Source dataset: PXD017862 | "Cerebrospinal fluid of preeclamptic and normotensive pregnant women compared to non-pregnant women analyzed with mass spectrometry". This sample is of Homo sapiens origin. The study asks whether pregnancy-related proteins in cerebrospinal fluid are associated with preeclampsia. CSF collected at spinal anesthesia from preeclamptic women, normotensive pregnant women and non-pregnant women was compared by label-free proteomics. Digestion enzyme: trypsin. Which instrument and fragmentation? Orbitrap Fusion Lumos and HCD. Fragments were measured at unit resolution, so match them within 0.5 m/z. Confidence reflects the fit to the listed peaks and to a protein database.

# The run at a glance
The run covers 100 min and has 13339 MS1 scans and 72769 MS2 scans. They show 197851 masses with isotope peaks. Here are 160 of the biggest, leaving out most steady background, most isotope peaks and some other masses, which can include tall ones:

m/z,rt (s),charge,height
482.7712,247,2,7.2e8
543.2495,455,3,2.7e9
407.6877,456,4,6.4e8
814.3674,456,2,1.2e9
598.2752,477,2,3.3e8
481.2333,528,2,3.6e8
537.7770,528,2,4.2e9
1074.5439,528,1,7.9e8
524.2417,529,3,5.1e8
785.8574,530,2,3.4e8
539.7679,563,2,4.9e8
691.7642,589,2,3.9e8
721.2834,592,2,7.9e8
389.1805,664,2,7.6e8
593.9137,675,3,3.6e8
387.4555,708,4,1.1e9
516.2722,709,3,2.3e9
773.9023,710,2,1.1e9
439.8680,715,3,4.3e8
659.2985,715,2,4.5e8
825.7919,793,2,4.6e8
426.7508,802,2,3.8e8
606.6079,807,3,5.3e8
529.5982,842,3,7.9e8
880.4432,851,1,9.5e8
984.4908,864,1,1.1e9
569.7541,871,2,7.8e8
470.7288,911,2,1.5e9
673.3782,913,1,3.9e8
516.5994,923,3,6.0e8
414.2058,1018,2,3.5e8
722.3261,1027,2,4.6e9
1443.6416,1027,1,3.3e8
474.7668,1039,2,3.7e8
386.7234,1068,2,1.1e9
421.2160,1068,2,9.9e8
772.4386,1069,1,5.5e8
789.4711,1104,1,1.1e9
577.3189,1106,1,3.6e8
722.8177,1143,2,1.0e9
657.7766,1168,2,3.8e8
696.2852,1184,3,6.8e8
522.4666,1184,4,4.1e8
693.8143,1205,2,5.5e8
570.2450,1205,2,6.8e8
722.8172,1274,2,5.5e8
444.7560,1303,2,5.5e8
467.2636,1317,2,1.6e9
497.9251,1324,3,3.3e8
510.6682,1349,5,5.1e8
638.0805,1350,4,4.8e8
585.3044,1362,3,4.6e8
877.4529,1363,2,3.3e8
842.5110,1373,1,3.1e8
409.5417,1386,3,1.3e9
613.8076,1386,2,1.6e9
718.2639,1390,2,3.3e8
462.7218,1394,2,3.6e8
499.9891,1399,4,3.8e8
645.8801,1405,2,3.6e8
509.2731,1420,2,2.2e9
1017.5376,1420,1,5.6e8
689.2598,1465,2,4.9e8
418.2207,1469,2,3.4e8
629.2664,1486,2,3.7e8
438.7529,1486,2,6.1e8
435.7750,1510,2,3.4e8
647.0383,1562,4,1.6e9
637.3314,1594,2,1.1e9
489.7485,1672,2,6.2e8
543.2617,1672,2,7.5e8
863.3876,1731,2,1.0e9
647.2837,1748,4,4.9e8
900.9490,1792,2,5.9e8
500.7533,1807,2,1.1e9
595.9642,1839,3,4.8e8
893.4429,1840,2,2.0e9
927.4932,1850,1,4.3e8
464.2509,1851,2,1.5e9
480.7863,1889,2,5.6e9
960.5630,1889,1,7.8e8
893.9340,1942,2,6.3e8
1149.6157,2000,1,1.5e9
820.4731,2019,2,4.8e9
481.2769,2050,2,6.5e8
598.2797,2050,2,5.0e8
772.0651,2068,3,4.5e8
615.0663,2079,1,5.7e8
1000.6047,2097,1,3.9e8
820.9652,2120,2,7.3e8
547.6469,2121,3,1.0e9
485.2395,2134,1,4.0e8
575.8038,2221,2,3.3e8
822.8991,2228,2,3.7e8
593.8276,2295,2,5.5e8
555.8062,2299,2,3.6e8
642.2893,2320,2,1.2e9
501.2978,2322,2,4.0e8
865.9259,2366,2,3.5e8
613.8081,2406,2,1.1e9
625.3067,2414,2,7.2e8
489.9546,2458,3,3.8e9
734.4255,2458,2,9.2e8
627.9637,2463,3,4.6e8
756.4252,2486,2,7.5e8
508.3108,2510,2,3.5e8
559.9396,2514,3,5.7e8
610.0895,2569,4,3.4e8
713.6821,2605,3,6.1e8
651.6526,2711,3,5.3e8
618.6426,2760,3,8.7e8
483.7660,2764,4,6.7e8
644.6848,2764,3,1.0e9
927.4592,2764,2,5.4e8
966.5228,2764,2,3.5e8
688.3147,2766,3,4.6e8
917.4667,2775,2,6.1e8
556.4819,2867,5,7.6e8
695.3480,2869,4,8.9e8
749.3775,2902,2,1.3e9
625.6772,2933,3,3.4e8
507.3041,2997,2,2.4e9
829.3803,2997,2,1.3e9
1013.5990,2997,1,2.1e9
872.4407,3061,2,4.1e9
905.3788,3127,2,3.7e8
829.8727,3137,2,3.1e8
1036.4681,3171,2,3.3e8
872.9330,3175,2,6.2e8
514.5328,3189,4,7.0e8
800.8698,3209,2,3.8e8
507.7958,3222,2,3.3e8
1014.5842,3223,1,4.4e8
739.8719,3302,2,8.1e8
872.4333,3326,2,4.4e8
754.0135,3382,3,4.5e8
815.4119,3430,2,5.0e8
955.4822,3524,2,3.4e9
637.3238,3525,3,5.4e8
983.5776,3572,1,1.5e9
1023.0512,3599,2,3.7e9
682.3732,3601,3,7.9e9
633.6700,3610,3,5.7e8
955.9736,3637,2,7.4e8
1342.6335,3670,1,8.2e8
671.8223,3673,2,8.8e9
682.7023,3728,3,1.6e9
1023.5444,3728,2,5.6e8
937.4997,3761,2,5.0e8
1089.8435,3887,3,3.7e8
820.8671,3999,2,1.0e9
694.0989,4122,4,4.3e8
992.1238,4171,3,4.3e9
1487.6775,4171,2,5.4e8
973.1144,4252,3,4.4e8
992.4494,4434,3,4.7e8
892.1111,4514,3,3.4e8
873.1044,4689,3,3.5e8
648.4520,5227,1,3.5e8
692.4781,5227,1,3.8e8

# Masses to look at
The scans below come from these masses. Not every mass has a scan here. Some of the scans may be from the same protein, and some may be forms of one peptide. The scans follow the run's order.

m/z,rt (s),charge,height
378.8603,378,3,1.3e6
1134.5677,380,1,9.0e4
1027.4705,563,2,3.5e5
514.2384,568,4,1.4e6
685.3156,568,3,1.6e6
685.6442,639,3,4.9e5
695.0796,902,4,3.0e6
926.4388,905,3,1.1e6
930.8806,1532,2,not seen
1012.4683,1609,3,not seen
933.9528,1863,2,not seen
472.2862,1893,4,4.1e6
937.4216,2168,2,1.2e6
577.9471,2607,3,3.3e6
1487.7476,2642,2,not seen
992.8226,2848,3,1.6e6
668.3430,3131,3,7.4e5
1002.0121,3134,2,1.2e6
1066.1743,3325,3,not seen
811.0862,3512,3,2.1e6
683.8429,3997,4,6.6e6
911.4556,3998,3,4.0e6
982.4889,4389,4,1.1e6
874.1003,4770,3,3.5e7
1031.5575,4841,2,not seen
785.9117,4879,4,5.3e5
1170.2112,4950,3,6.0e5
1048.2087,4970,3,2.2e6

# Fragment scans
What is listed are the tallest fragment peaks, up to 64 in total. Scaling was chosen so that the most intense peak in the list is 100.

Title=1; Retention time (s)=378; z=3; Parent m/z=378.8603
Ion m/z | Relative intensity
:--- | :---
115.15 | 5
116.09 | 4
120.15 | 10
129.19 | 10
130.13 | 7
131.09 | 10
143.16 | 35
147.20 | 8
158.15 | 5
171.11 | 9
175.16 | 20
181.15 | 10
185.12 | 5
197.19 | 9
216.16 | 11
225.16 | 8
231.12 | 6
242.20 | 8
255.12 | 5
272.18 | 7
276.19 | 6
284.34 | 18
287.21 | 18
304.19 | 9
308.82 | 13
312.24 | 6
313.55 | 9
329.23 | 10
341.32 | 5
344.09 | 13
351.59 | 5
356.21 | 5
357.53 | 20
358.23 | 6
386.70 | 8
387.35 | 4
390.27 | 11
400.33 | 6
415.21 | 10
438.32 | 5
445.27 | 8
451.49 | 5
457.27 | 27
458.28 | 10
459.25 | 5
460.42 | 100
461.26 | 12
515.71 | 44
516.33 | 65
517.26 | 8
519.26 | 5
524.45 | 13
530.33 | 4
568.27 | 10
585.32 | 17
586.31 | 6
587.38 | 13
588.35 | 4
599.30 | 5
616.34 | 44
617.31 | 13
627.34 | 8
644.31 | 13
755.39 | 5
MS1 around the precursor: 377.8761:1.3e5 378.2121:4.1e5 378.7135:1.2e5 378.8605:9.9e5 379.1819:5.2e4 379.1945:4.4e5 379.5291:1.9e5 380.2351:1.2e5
Assignments: 175.16 [y1], 276.19 [y2], 390.27 [y3], 386.70 [y6++], 460.42 [y7++], 524.45 [y8++], 216.16 [b2], 158.15 [y1-NH3], 755.39 [y6-NH3], 308.82 [y5++ or b5++], 616.34 [y5 or b5], 120.15 [imm F]
What it could be:
1. SQFRPENTR (confidence 99%)
Protein: Neuroserpin (SERPINI1, Q99574)

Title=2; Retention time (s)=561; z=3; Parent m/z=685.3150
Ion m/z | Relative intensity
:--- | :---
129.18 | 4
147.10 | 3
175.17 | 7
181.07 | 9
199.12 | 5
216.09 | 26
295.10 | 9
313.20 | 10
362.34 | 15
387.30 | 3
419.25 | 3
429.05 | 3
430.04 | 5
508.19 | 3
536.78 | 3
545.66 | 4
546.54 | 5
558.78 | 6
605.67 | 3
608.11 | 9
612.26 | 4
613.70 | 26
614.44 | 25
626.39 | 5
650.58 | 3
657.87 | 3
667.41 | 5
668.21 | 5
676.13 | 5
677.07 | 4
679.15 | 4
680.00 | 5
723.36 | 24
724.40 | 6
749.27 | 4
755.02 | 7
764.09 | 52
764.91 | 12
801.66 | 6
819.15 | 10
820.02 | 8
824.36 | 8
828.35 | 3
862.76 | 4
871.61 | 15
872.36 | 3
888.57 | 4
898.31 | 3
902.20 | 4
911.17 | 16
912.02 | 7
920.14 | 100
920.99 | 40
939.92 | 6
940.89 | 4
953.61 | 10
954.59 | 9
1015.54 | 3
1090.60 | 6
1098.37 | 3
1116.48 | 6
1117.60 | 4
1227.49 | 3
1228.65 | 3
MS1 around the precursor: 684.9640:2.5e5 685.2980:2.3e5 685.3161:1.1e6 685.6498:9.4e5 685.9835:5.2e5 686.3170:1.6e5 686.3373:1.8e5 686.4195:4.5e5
Assignments: 175.17 [y1], 387.30 [y3], 626.39 [y6], 723.36 [y7], 362.34 [y7++], 824.36 [y8], 953.61 [y9], 1090.60 [y10], 614.44 [y11++], 764.09 [y14++], 871.61 [y16++], 920.14 [y17++], 613.70 [y17+++], 216.09 [b2], 313.20 [b3], 536.78 [y10-H2O++], 819.15 [y15-H2O++], 911.17 [y17-H2O++], 199.12 [b2-NH3], 295.10 [b3-H2O], 724.40 [y7 13C]
What it could be:
1. SQPSQPSDHHETPPAAPDR (confidence 99%)
Protein: Neural cell adhesion molecule L1-like protein (CHL1, O00533)

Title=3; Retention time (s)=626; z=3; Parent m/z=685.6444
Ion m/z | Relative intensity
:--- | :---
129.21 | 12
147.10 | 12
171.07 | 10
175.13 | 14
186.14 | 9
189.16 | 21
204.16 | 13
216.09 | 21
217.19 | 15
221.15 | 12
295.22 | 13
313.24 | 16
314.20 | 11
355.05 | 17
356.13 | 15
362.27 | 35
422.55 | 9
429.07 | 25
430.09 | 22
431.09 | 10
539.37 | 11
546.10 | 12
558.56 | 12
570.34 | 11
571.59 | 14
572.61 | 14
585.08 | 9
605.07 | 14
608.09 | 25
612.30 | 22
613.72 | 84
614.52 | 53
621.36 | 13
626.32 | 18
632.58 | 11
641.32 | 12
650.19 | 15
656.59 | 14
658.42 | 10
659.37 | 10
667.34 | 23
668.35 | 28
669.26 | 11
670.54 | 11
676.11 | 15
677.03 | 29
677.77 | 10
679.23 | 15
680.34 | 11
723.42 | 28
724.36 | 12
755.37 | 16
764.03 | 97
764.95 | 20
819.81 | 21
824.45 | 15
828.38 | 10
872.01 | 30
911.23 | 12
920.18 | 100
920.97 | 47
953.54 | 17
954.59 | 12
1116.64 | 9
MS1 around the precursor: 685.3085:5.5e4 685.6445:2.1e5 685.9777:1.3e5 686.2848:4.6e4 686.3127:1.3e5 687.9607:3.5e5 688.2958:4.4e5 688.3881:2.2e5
Relative to scan 2, the neutral mass is about 0.99 Da heavier. Recurring here: that scan's b3, y1, y7, y7++, y8, y9, y16++ and y17++.
Assignments: 175.13 [y1], 723.42 [y7], 362.27 [y7++], 824.45 [y8], 953.54 [y9], 546.10 [y10++], 872.01 [y16++], 920.18 [y17++], 216.09 [b2], 313.24 [b3], 295.22 [b3-H2O], 626.32 [y6 or b6], 764.03 [y14++ or b14++], 828.38 [b8 or y15++], 724.36 [y7 13C], 954.59 [y9 13C]
What it could be:
1. SQPSQ(deam)PSDHHETPPAAPDR (confidence 65%)
2. SQ(deam)PSQPSDHHETPPAAPDR (confidence 20%)
These differ only in where the modification sits.
Protein: Neural cell adhesion molecule L1-like protein (CHL1, O00533)

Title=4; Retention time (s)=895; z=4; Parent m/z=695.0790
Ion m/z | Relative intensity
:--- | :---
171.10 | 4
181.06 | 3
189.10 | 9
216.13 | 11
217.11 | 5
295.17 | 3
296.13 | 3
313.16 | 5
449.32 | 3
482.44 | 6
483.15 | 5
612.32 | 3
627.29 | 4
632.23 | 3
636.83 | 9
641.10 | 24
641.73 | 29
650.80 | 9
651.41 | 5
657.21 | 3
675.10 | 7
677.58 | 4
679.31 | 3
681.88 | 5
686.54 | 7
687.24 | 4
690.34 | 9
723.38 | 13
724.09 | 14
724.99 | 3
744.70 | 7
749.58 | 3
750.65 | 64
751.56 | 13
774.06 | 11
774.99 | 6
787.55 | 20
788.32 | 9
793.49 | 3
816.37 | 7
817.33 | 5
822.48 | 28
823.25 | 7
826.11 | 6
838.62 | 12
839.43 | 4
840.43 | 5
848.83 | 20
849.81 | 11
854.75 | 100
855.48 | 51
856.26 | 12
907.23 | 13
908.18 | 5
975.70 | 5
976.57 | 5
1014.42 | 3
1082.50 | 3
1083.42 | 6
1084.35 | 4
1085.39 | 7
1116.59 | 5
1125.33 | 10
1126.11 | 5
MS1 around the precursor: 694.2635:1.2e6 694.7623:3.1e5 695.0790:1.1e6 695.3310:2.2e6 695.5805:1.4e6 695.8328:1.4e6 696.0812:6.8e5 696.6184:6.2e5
Compared with scan 2, the neutral mass is about 723.36 Da heavier. The peaks in common include scan 2's b2 and b3. Shifted by that mass, divided by the ion's charge: scan 2's y11++ to 975.70 (y17++ here), y14++ to 1125.33 (y20++ here), y17+++ to 854.75 (y23+++ here).
Assignments: 627.29 [y5], 449.32 [y7++], 675.10 [y12++], 774.06 [y14++], 838.62 [y15++], 907.23 [y16++], 975.70 [y17++], 650.80 [y17+++], 1125.33 [y20++], 750.65 [y20+++], 822.48 [y22+++], 854.75 [y23+++], 216.13 [b2], 313.16 [b3], 295.17 [b3-H2O], 1085.39 [b10-NH3], 723.38 [y13++ or y6-H2O]
What it could be:
1. SQPSQ(deam)PSDHHETPPAAPDRNPQNIR (confidence 55%)
2. SQ(deam)PSQPSDHHETPPAAPDRNPQNIR (confidence 25%)
These differ only in where the modification sits.
Protein: Neural cell adhesion molecule L1-like protein (CHL1, O00533)

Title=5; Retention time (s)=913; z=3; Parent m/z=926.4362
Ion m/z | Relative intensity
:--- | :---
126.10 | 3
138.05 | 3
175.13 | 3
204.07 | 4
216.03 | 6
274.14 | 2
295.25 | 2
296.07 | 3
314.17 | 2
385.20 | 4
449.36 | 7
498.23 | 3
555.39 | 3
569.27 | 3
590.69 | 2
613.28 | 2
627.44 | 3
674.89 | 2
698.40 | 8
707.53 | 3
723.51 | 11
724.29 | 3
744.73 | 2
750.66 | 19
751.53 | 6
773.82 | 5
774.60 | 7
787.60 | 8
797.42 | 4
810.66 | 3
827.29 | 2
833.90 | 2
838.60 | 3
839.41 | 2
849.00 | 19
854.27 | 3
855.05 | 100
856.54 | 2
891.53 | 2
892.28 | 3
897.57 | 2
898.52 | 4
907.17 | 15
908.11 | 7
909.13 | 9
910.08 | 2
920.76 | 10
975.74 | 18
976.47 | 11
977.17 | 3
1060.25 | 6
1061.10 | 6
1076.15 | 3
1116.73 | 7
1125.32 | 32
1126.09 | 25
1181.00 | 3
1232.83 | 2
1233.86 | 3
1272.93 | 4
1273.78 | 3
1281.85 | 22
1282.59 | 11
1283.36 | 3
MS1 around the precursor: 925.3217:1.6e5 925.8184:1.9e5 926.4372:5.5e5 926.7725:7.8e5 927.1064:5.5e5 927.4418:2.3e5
Compared with scan 2, the neutral mass is about 723.36 Da heavier. Shared peaks include that scan's b2 and y1. Shifted by that mass, divided by the ion's charge: scan 2's y11++ to 975.74 (y17++ here), y14++ to 1125.32 (y20++ here), y17++ to 1281.85 (y23++ here), y17+++ to 855.05 (y23+++ here).
Assignments: 175.13 [y1], 627.44 [y5], 674.89 [y12++], 723.51 [y13++], 773.82 [y14++], 838.60 [y15++], 907.17 [y16++], 975.74 [y17++], 1125.32 [y20++], 750.66 [y20+++], 1281.85 [y23++], 855.05 [y23+++], 216.03 [b2], 1076.15 [b20++], 385.20 [y3-NH3], 849.00 [y23-H2O+++], 920.76 [precursor-H2O+++]
What it could be:
1. SQPSQ(deam)PSDHHETPPAAPDRNPQNIR (confidence 70%)
Protein: Neural cell adhesion molecule L1-like protein (CHL1, O00533), if the peptide is right

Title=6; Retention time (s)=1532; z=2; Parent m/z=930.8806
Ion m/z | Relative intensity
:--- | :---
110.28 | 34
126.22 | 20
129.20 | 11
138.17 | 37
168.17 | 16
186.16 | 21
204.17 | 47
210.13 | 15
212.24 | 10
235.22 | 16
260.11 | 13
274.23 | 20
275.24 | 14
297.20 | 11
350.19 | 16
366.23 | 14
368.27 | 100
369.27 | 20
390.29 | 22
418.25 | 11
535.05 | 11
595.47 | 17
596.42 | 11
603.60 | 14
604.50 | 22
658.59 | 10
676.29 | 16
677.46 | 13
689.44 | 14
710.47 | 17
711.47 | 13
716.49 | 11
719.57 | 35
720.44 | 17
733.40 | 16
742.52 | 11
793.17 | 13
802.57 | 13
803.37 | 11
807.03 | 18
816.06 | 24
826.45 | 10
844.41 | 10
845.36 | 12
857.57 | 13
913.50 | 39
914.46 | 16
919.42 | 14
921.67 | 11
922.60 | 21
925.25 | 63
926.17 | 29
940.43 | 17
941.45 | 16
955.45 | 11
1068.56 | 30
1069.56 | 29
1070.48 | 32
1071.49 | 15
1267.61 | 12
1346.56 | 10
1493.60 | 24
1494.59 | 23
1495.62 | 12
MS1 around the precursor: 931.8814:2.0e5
Assignments: 676.29 [y5], 733.40 [y6], 1267.61 [y11], 1493.60 [y13], 816.06 [y14++], 368.27 [b3], 826.45 [b7], 940.43 [b8], 719.57 [b13++], 857.57 [b15++], 350.19 [b3-H2O], 110.28 [imm H], 369.27 [b3 13C], 1494.59 [y13 13C]
What it could be:
1. VMHPETMNTSGHDFEE (confidence 99%)
Protein: Neuroserpin (SERPINI1, Q99574)

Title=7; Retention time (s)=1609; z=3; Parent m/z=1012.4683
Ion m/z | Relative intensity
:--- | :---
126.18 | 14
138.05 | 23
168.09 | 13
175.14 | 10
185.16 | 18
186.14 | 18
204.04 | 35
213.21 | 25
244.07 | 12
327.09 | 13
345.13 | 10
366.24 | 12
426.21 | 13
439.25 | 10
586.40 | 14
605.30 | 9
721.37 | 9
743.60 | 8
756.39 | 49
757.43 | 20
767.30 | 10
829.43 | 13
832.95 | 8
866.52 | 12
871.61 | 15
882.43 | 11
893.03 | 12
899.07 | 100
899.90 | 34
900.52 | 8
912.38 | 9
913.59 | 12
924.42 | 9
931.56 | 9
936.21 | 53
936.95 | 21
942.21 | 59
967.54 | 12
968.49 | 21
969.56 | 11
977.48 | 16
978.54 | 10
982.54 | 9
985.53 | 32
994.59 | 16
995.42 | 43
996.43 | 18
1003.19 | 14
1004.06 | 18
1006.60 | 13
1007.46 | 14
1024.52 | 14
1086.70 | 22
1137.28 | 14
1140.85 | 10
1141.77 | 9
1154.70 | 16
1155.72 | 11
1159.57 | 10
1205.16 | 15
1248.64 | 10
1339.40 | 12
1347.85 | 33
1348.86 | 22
Assignments: 175.14 [y1], 756.39 [y7], 871.61 [y8], 1159.57 [y10], 913.59 [y16++], 1154.70 [y20++], 1205.16 [y21++], 1248.64 [y22++], 832.95 [y22+++], 899.07 [y24+++], 942.21 [y25+++], 213.21 [b2], 439.25 [b4], 994.59 [b9], 1140.85 [b20++], 982.54 [y9-NH3], 185.16 [a2], 1347.85 [y24++ or b12], 1006.60 [precursor-H2O+++], 757.43 [y7 13C]
What it could be:
1. VLEPTSTHESEHQSGAWC(cam)KDPLQAGDR (confidence 99%)
Protein: Adhesion G protein-coupled receptor L1 (ADGRL1, O94910)

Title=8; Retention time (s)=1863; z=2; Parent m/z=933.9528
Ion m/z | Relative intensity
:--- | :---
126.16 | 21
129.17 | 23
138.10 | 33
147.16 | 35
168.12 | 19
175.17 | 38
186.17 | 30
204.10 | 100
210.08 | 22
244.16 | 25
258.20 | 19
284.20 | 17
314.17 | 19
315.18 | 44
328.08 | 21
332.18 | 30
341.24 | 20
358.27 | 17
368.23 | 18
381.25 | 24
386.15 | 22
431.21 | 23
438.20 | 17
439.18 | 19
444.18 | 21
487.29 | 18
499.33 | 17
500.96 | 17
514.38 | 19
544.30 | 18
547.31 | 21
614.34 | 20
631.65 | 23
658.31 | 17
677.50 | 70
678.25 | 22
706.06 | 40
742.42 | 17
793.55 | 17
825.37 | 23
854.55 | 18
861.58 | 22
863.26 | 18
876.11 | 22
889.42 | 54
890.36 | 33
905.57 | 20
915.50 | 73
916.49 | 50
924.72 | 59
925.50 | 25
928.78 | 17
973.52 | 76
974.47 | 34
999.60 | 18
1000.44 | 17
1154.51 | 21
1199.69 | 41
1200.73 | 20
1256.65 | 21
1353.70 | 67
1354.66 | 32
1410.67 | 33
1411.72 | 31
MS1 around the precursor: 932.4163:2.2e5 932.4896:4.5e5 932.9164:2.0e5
Assignments: 147.16 [y1], 204.10 [y2], 332.18 [y3], 431.21 [y4], 544.30 [y5], 973.52 [y9], 1199.69 [y11], 1256.65 [y12], 1353.70 [y13], 677.50 [y13++], 1410.67 [y14], 706.06 [y14++], 386.15 [b5], 514.38 [b7], 129.17 [y1-H2O], 186.17 [y2-H2O], 314.17 [y3-H2O], 315.18 [y3-NH3], 368.23 [b5-H2O], 439.18 [b6-H2O], 358.27 [a5], 924.72 [precursor-H2O++], 974.47 [y9 13C], 1200.73 [y11 13C], 1354.66 [y13 13C], 1411.72 [y14 13C]
What it could be:
1. AAGADAGPGPEPC(cam)ATLVQGK (confidence 99%)
Protein: Adhesion G protein-coupled receptor B1 (ADGRB1, O14514)

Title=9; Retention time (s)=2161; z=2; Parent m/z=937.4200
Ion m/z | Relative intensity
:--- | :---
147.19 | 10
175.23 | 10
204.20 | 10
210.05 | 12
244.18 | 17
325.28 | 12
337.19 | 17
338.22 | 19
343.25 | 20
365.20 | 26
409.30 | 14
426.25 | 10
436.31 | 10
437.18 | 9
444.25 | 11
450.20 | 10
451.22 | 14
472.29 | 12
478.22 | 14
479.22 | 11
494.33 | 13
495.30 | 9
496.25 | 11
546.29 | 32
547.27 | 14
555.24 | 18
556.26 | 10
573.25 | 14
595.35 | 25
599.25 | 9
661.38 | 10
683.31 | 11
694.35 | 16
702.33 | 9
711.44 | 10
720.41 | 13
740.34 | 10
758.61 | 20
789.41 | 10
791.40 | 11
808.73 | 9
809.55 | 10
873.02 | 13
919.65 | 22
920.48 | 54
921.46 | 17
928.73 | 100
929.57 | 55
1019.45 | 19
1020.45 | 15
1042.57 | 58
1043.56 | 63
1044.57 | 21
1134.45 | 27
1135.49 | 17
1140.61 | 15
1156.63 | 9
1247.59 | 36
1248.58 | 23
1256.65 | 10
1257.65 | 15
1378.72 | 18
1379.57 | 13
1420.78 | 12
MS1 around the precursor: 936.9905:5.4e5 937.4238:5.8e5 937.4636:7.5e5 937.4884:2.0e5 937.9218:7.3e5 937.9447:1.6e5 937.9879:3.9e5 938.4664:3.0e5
Assignments: 175.23 [y1], 409.30 [y3], 546.29 [y4], 661.38 [y5], 789.41 [y6], 920.48 [y7], 1019.45 [y8], 1134.45 [y9], 1247.59 [y10], 1378.72 [y11], 758.61 [y12++], 496.25 [b4], 740.34 [b6], 244.18 [y2-H2O], 478.22 [b4-H2O], 599.25 [a5], 928.73 [precursor-H2O++], 547.27 [y4 13C], 921.46 [y7 13C], 1020.45 [y8 13C], 1135.49 [y9 13C], 1248.58 [y10 13C], 1379.57 [y11 13C]
What it could be:
1. QQ(deam)THMLDVMQDHFSR (confidence 65%)
2. Q(deam)QTHMLDVMQDHFSR (confidence 30%)
These differ only in where the modification sits.
Protein: Clusterin (CLU, P10909)

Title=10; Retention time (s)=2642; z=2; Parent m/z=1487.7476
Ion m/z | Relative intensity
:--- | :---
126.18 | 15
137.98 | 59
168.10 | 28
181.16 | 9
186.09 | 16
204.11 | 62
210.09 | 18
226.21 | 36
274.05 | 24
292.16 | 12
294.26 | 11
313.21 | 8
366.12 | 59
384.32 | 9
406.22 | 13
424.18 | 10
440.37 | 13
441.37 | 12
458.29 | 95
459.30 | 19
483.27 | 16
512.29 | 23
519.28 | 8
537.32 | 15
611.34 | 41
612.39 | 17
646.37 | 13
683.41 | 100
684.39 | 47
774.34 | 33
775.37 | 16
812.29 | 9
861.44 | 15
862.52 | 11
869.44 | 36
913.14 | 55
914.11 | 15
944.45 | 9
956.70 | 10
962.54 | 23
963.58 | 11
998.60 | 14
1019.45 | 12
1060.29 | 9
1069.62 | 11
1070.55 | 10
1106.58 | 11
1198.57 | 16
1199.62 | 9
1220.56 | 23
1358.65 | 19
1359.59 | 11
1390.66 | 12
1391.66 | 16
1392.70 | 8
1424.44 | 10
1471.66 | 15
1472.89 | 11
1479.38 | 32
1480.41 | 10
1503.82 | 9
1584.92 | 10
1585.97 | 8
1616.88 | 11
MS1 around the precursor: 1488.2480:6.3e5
Assignments: 458.29 [y4], 683.41 [y6], 869.44 [y8], 998.60 [y9], 1069.62 [y10], 1198.57 [y11], 1358.65 [y12], 1471.66 [y13], 1584.92 [y14], 226.21 [b2], 512.29 [b5], 611.34 [b6], 774.34 [b7], 861.44 [b8], 962.54 [b9], 1019.45 [b10], 1106.58 [b11], 1220.56 [b12], 1390.66 [b14], 1503.82 [b15], 1616.88 [b16], 440.37 [y4-H2O], 424.18 [b4-NH3], 944.45 [b9-H2O], 459.30 [y4 13C], 612.39 [b6 13C], 684.39 [y6 13C], 775.37 [b7 13C], 963.58 [b9 13C], 1199.62 [y11 13C], 1359.59 [y12 13C], 1585.97 [y14 13C]
What it could be:
1. KPQSAVYSTGSNGILLC(cam)EAEGEPQPTIK (confidence 99%)
Protein: Neural cell adhesion molecule L1-like protein (CHL1, O00533)

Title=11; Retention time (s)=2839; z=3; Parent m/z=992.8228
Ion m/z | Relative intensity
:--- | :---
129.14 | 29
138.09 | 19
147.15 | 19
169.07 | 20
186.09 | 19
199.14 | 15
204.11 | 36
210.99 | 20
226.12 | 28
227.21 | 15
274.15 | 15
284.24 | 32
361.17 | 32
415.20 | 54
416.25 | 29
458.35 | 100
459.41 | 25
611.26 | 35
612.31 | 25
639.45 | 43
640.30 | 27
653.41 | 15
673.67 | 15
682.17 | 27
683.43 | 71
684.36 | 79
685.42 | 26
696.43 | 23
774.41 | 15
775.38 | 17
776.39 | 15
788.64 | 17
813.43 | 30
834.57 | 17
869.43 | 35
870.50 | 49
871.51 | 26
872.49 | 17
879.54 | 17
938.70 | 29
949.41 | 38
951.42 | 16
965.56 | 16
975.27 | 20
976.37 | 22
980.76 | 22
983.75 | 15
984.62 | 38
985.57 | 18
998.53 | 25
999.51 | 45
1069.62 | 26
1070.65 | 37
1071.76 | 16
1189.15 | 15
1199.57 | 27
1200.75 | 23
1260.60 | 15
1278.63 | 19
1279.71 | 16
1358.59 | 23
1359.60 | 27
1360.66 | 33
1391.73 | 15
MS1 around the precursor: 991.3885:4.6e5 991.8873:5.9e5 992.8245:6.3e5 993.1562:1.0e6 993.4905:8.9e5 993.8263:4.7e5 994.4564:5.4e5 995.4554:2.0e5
Against scan 10, the neutral mass is about 1.97 Da heavier. The peaks in common include that scan's b2, b7 and y4.
Assignments: 147.15 [y1], 361.17 [y3], 458.35 [y4], 684.36 [y6], 813.43 [y7], 870.50 [y8], 999.51 [y9], 1070.65 [y10], 1199.57 [y11], 1359.60 [y12], 226.12 [b2], 774.41 [b7], 1278.63 [b13], 1391.73 [b14], 696.43 [b14++], 129.14 [y1-H2O], 611.26 [b6 or b12++], 459.41 [y4 13C], 685.42 [y6 13C], 871.51 [y8 13C], 1071.76 [y10 13C], 1200.75 [y11 13C], 1279.71 [b13 13C]
What it could be:
1. KPQSAVYSTGSN(deam)GILLC(cam)EAEGEPQ(deam)PTIK (confidence 75%)
2. KPQ(deam)SAVYSTGSNGILLC(cam)EAEGEPQ(deam)PTIK (confidence 20%)
These differ only in where the modification sits.
Protein: Neural cell adhesion molecule L1-like protein (CHL1, O00533)

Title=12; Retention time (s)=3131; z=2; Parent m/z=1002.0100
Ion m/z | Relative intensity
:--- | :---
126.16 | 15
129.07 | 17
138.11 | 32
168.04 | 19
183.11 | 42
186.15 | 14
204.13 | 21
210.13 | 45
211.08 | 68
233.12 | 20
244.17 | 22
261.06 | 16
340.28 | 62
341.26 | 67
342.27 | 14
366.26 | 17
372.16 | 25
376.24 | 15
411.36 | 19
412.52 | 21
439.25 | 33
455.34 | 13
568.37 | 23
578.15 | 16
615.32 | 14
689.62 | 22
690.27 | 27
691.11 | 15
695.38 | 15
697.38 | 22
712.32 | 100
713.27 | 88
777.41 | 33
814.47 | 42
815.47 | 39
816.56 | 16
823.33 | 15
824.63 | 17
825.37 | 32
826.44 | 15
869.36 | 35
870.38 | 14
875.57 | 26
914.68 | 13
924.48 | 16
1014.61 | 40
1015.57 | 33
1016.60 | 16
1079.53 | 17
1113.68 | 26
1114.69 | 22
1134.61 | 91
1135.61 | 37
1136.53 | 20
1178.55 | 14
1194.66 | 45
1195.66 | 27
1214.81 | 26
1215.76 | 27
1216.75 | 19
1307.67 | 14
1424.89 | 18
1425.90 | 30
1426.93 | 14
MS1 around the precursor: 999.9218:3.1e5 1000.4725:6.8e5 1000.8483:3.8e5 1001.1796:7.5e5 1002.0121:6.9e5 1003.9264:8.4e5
Assignments: 244.17 [y2], 341.26 [y3], 455.34 [y4], 615.32 [y5], 712.32 [y6], 825.37 [y7], 924.48 [y8], 1134.61 [y10], 211.08 [b2], 340.28 [b3], 439.25 [b4], 568.37 [b5], 697.38 [b6], 869.36 [b8], 1079.53 [b10], 1178.55 [b11], 129.07 [y1-H2O], 695.38 [y6-NH3], 183.11 [a2], 826.44 [y7 13C], 870.38 [b8 13C], 1135.61 [y10 13C]
What it could be:
1. PLEVEEGDPIVLPC(cam)NPPK (confidence 99%)
Protein: Neural cell adhesion molecule L1-like protein (CHL1, O00533)

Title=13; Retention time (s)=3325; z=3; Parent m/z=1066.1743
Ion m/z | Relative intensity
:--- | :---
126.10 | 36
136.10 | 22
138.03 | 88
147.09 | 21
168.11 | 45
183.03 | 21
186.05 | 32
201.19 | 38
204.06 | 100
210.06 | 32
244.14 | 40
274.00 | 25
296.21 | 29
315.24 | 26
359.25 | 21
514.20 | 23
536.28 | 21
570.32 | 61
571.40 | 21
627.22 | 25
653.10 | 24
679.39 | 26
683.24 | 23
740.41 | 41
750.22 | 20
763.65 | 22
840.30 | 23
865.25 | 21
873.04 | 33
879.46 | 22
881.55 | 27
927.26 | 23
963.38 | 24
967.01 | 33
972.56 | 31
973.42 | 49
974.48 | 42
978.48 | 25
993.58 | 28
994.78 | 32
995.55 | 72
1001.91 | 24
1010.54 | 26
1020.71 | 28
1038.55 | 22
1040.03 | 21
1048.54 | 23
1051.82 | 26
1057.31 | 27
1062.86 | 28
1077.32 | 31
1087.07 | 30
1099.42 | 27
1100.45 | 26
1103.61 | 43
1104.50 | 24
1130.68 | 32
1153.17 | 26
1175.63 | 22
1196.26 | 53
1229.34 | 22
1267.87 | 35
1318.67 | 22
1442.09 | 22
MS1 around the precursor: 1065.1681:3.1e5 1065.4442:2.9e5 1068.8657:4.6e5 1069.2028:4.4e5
Assignments: 147.09 [y1], 244.14 [y2], 315.24 [y3], 570.32 [y6], 683.24 [y7], 967.01 [y17++], 995.55 [y18++], 1051.82 [y19++], 1196.26 [y22++], 1267.87 [y24++], 879.46 [y25+++], 201.19 [b2], 183.03 [b2-H2O], 296.21 [b3-H2O], 1318.67 [y25++ or b14-NH3], 1442.09 [y27++ or b27++], 136.10 [imm Y], 571.40 [y6 13C]
What it could be:
1. VTISC(cam)TGSSSNIGAGYDVHWYQ(deam)Q(deam)LPGTAPK (confidence 35%)
2. VTISC(cam)TGSSSNIGAGYDVHWYQ(deam)QLPGTAPK via the M+1 peak (confidence 25%)
3. VTISC(cam)TGSSSNIGAGYDVHWYQQ(deam)LPGTAPK via the M+1 peak (confidence 20%)
The 1 Da shift has two readings: isotope or deamidation.
Protein: Immunoglobulin lambda variable 1-40 (IGLV1-40, P01703), if the peptide is right

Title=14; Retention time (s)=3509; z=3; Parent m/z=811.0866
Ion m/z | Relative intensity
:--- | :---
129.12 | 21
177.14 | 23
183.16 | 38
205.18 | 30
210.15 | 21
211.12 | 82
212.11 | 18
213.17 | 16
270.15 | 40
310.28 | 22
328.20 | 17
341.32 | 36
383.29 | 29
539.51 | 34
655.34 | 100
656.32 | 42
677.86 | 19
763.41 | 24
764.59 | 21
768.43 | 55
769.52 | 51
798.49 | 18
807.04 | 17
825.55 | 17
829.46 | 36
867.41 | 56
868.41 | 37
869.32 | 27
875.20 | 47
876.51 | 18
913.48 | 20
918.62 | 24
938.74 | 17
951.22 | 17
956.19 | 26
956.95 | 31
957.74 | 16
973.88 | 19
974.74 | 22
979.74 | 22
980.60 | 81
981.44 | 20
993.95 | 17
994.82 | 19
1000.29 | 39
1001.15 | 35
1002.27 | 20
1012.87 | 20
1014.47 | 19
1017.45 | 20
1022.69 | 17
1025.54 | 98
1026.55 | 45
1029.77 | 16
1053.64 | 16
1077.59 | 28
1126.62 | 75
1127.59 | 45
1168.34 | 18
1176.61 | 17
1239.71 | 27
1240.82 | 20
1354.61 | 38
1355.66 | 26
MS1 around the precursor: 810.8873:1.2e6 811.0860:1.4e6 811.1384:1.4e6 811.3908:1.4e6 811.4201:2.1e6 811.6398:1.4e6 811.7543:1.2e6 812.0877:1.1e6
Assignments: 341.32 [y3], 655.34 [y6], 328.20 [y6++], 768.43 [y7], 867.41 [y8], 980.60 [y9], 1077.59 [y10], 539.51 [y10++], 973.88 [y18++], 825.55 [b7], 1053.64 [b9], 1239.71 [b11], 1354.61 [b12], 677.86 [b12++], 129.12 [y1-H2O], 1025.54 [a9], 656.32 [y6 13C], 981.44 [y9 13C], 1240.82 [b11 13C], 1355.66 [b12 13C]
What it could be:
1. EKIDPLEVEEGDPIVLPCNPPK (confidence 99%)
Protein: Neural cell adhesion molecule L1-like protein (CHL1, O00533)

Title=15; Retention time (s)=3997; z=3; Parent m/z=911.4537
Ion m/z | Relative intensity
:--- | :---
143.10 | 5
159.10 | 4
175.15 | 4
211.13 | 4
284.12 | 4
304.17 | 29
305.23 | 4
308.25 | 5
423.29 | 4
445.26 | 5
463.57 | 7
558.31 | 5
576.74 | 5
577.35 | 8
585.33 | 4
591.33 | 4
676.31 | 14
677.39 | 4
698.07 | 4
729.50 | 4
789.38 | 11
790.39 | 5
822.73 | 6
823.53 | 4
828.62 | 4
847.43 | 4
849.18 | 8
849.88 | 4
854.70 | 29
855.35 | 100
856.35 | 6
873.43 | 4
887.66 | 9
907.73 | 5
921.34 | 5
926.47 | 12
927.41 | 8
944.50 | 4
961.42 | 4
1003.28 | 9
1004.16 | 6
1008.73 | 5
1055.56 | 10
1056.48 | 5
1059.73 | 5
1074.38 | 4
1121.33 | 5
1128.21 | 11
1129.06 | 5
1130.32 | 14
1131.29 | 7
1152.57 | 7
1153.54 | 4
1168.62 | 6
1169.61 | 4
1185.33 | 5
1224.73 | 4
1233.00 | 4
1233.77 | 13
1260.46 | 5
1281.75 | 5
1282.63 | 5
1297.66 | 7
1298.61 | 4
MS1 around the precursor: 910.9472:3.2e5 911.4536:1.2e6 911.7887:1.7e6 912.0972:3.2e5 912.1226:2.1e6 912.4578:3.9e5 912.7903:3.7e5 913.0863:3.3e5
Assignments: 175.15 [y1], 304.17 [y2], 676.31 [y5], 789.38 [y6], 926.47 [y7], 1055.56 [y8], 1168.62 [y9], 1297.66 [y10], 828.62 [y13++], 1003.28 [y15++], 1128.21 [y17++], 1281.75 [y20++], 854.70 [y20+++], 308.25 [b6++], 143.10 [a2], 159.10 [imm W], 677.39 [y5 13C], 790.39 [y6 13C], 927.41 [y7 13C], 1056.48 [y8 13C], 1169.61 [y9 13C], 1298.61 [y10 13C]
What it could be:
1. GLPPLHIYWMNIELEHIEQDER (confidence 99%)
Protein: Neural cell adhesion molecule L1-like protein (CHL1, O00533)

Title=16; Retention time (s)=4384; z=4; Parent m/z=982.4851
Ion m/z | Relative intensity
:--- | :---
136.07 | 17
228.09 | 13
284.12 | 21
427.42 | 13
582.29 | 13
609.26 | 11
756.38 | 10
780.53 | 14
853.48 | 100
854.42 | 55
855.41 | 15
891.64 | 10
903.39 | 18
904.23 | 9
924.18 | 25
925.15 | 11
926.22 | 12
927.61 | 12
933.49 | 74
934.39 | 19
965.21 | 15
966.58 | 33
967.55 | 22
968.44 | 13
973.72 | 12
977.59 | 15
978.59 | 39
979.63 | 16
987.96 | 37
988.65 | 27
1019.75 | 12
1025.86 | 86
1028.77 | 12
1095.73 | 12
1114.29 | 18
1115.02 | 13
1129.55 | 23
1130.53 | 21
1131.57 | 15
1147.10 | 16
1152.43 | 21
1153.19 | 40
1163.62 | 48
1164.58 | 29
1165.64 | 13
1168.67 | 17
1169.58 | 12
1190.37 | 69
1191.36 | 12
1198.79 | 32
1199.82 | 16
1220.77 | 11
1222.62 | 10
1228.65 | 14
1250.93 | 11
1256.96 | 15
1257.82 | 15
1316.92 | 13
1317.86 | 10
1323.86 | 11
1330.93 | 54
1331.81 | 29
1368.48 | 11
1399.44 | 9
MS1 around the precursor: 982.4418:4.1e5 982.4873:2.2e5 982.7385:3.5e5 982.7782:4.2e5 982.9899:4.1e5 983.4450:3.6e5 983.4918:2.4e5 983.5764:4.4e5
Assignments: 609.26 [y5], 756.38 [y6], 853.48 [y7], 427.42 [y7++], 966.58 [y8], 1129.55 [y9], 903.39 [y21+++], 1114.29 [y26+++], 1152.43 [y27+++], 1256.96 [y30+++], 1028.77 [b17++], 1198.79 [b20++], 1330.93 [b22++], 1399.44 [b23++], 933.49 [b23+++], 987.96 [b24+++], 228.09 [b3-H2O], 1190.37 [y28+++ or b20-NH3++], 136.07 [imm Y], 854.42 [y7 13C], 967.55 [y8 13C]
What it could be:
1. ASSIIDELFQDRFFTREPQDTYHYLPFSLPHR via the M+1 peak (confidence 30%)
2. ASSIIDELFQ(deam)DRFFTREPQDTYHYLPFSLPHR (confidence 25%)
3. ASSIIDELFQDRFFTREPQ(deam)DTYHYLPFSLPHR (confidence 20%)
Protein: Clusterin (CLU, P10909), if the peptide is right

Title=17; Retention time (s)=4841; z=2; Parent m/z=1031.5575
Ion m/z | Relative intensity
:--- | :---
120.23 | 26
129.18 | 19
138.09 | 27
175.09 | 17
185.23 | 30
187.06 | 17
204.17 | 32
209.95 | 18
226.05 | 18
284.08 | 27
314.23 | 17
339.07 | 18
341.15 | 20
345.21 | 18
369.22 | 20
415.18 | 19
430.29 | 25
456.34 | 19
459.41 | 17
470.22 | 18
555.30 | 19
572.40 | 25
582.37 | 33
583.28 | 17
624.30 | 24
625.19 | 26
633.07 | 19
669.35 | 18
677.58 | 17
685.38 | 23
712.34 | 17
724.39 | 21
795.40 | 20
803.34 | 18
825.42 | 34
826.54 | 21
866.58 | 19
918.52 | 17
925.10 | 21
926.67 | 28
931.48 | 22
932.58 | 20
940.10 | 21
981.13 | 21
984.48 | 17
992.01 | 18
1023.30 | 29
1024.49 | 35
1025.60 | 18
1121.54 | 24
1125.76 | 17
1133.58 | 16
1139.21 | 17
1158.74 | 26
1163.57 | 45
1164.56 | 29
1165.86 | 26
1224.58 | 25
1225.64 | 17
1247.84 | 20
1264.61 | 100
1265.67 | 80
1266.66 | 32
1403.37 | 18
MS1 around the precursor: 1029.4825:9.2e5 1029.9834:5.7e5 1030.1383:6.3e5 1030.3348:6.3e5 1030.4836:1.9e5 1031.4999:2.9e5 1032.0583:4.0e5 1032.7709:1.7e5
Assignments: 625.19 [y4], 825.42 [y6], 926.67 [y7], 1264.61 [y10], 633.07 [y10++], 185.23 [b2], 572.40 [b6], 685.38 [b7], 129.18 [y1-H2O], 341.15 [b4-H2O], 555.30 [b6-NH3], 430.29 [a5], 826.54 [y6 13C], 1265.67 [y10 13C]
What it could be:
1. LAACVNLIPQITSIYEWK (confidence 99%)
Protein: Protein CutA (CUTA, O60888)

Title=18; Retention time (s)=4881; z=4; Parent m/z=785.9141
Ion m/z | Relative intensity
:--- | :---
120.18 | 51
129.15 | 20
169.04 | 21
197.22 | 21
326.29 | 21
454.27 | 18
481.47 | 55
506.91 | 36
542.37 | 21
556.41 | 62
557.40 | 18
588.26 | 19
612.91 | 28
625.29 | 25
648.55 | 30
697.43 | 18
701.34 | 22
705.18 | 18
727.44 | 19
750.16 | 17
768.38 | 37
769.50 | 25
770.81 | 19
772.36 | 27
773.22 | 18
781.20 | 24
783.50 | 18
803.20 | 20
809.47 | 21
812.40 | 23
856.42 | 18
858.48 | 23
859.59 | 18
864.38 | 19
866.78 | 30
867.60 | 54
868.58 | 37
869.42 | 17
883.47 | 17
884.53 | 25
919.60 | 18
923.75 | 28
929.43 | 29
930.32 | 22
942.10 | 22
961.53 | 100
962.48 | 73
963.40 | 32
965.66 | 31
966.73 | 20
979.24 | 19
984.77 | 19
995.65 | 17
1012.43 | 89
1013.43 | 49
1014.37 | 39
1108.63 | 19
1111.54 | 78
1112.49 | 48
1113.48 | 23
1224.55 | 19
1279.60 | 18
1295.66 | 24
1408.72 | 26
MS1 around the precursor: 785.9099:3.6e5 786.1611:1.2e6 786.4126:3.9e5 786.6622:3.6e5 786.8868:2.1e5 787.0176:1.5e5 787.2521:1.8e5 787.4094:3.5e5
Assignments: 588.26 [y4], 701.34 [y5], 864.38 [y6], 961.53 [y7], 481.47 [y7++], 1108.63 [y8], 1279.60 [y10], 923.75 [y15++], 812.40 [b7], 883.47 [b8], 1012.43 [b9], 506.91 [b9++], 1111.54 [b10], 556.41 [b10++], 1224.55 [b11], 612.91 [b11++], 1295.66 [b12], 648.55 [b12++], 1408.72 [b13], 705.18 [b13++], 803.20 [b15++], 867.60 [b16++], 809.47 [y13-H2O++], 169.04 [b2-H2O], 120.18 [imm F], 962.48 [y7 13C], 1013.43 [b9 13C], 1112.49 [b10 13C]
What it could be:
1. SVHPYEVAEVIALPVEQGNFPYLQWVR (confidence 99%)
Protein: Protein CutA (CUTA, O60888)

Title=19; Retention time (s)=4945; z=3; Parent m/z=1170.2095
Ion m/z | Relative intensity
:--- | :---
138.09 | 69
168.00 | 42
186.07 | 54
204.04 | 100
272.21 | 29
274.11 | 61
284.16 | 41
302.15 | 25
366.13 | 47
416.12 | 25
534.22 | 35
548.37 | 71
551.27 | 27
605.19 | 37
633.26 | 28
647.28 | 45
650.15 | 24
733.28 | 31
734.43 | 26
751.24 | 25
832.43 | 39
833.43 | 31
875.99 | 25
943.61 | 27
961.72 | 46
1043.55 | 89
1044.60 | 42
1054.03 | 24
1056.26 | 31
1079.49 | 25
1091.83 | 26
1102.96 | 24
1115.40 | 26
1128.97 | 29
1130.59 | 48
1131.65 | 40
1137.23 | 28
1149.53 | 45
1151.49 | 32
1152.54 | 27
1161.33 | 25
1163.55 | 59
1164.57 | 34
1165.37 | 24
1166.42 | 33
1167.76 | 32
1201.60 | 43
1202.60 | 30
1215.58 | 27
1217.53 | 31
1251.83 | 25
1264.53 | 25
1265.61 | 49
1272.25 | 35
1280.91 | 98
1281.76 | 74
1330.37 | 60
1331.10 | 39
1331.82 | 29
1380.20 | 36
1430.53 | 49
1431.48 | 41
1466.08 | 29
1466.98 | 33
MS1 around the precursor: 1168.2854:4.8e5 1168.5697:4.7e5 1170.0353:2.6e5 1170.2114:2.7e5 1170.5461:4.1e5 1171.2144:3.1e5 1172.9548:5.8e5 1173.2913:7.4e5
Assignments: 138.09 [y2++], 548.37 [y4], 647.28 [y5], 1043.55 [y9], 1130.59 [y10], 1201.60 [y11], 961.72 [y16++], 1091.83 [y18++], 1280.91 [y22++], 1330.37 [y23++], 1430.53 [y25++], 1466.08 [y26++], 302.15 [b3], 416.12 [b4], 650.15 [b6], 751.24 [b7], 633.26 [b6-NH3], 733.28 [b7-H2O], 1151.49 [b11-H2O], 274.11 [a3], 551.27 [a5], 1044.60 [y9 13C], 1131.65 [y10 13C], 1152.54 [b11-H2O 13C], 1202.60 [y11 13C]
What it could be:
1. DGENYATVVGYSAFLHC(cam)EFFASPEAVVSWQK (confidence 99%)
Protein: Neural cell adhesion molecule L1-like protein (CHL1, O00533)

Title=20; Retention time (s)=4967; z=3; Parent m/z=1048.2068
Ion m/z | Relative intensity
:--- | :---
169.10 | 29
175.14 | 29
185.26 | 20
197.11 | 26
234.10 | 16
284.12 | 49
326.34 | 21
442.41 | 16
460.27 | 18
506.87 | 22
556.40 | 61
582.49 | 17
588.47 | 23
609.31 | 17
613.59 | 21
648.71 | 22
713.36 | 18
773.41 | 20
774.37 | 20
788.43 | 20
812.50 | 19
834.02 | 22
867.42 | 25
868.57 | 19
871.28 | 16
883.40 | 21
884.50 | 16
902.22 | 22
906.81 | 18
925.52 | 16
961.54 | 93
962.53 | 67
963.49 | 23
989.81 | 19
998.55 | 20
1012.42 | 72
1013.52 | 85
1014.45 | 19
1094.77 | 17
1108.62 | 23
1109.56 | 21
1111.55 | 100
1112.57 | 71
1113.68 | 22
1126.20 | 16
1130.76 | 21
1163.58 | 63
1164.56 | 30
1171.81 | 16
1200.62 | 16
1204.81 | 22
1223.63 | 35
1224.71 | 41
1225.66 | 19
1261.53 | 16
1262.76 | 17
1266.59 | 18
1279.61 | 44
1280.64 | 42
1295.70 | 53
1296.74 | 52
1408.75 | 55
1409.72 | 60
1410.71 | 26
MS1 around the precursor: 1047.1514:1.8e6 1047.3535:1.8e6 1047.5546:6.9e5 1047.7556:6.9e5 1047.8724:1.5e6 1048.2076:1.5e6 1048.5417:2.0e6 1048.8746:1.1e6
Assignments: 175.14 [y1], 460.27 [y3], 588.47 [y4], 961.54 [y7], 1108.62 [y8], 1223.63 [y9], 1280.64 [y10], 1408.75 [y11], 1279.61 [y22++], 1409.72 [y24++], 713.36 [b6], 812.50 [b7], 883.40 [b8], 442.41 [b8++], 1012.42 [b9], 506.87 [b9++], 1111.55 [b10], 556.40 [b10++], 1224.71 [b11], 1295.70 [b12], 169.10 [b2-H2O], 867.42 [y14++ or b16++], 962.53 [y7 13C], 1112.57 [b10 13C], 1225.66 [b11 13C], 1296.74 [b12 13C]
What it could be:
1. SVHPYEVAEVIALPVEQGN(deam)FPYLQWVR via the M+1 peak (confidence 80%)
2. SVHPYEVAEVIALPVEQ(deam)GNFPYLQWVR via the M+1 peak (confidence 5%)
Protein: Protein CutA (CUTA, O60888)

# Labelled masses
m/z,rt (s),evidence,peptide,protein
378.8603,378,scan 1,SQFRPENTR,SERPINI1
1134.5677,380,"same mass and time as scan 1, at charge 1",SQFRPENTR,SERPINI1
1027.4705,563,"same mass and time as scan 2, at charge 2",SQPSQPSDHHETPPAAPDR,CHL1
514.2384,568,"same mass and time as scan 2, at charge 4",SQPSQPSDHHETPPAAPDR,CHL1
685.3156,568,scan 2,SQPSQPSDHHETPPAAPDR,CHL1
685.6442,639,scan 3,SQPSQ(deam)PSDHHETPPAAPDR (site uncertain),CHL1
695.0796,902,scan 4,SQPSQ(deam)PSDHHETPPAAPDRNPQNIR (site uncertain),CHL1
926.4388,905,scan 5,SQPSQ(deam)PSDHHETPPAAPDRNPQNIR (uncertain),"CHL1, if the peptide is right"
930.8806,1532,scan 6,VMHPETMNTSGHDFEE,SERPINI1
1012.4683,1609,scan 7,VLEPTSTHESEHQSGAWC(cam)KDPLQAGDR,ADGRL1
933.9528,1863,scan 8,AAGADAGPGPEPC(cam)ATLVQGK,ADGRB1
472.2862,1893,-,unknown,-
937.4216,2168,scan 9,QQ(deam)THMLDVMQDHFSR (site uncertain),CLU
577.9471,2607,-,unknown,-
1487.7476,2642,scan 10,KPQSAVYSTGSNGILLC(cam)EAEGEPQPTIK,CHL1
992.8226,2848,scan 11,KPQSAVYSTGSN(deam)GILLC(cam)EAEGEPQ(deam)PTIK (site uncertain),CHL1
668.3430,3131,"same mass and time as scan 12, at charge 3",PLEVEEGDPIVLPC(cam)NPPK,CHL1
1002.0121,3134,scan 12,PLEVEEGDPIVLPC(cam)NPPK,CHL1
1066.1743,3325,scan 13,VTISC(cam)TGSSSNIGAGYDVHWYQ(deam)Q(deam)LPGTAPK (only a guess),"IGLV1-40, if the peptide is right"
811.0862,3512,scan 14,EKIDPLEVEEGDPIVLPCNPPK,CHL1
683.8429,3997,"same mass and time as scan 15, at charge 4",GLPPLHIYWMNIELEHIEQDER,CHL1
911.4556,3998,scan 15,GLPPLHIYWMNIELEHIEQDER,CHL1
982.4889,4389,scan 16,ASSIIDELFQDRFFTREPQDTYHYLPFSLPHR via the M+1 peak (only a guess),"CLU, if the peptide is right"
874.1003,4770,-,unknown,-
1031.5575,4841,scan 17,LAACVNLIPQITSIYEWK,CUTA
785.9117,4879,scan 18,SVHPYEVAEVIALPVEQGNFPYLQWVR,CUTA
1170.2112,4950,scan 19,DGENYATVVGYSAFLHC(cam)EFFASPEAVVSWQK,CHL1
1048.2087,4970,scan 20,SVHPYEVAEVIALPVEQGN(deam)FPYLQWVR via the M+1 peak (uncertain),CUTA

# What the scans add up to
- Scans 1 and 6: 2 peptides of Neuroserpin (SERPINI1, Q99574). These scans cover residues 192-200 and 394-409 of its 410 residues.
- Scans 2, 3, 4, 10, 11, 12, 14, 15 and 19: 7 peptides of Neural cell adhesion molecule L1-like protein (CHL1, O00533). These scans cover residues 136-179, 336-363, 429-459 and 695-719 of its 1208 residues. Scan 5 may belong here too.
- Scans 17, 18 and 20: 2 peptides of Protein CutA (CUTA, O60888). These scans cover residues 93-110 and 139-165 of its 179 residues.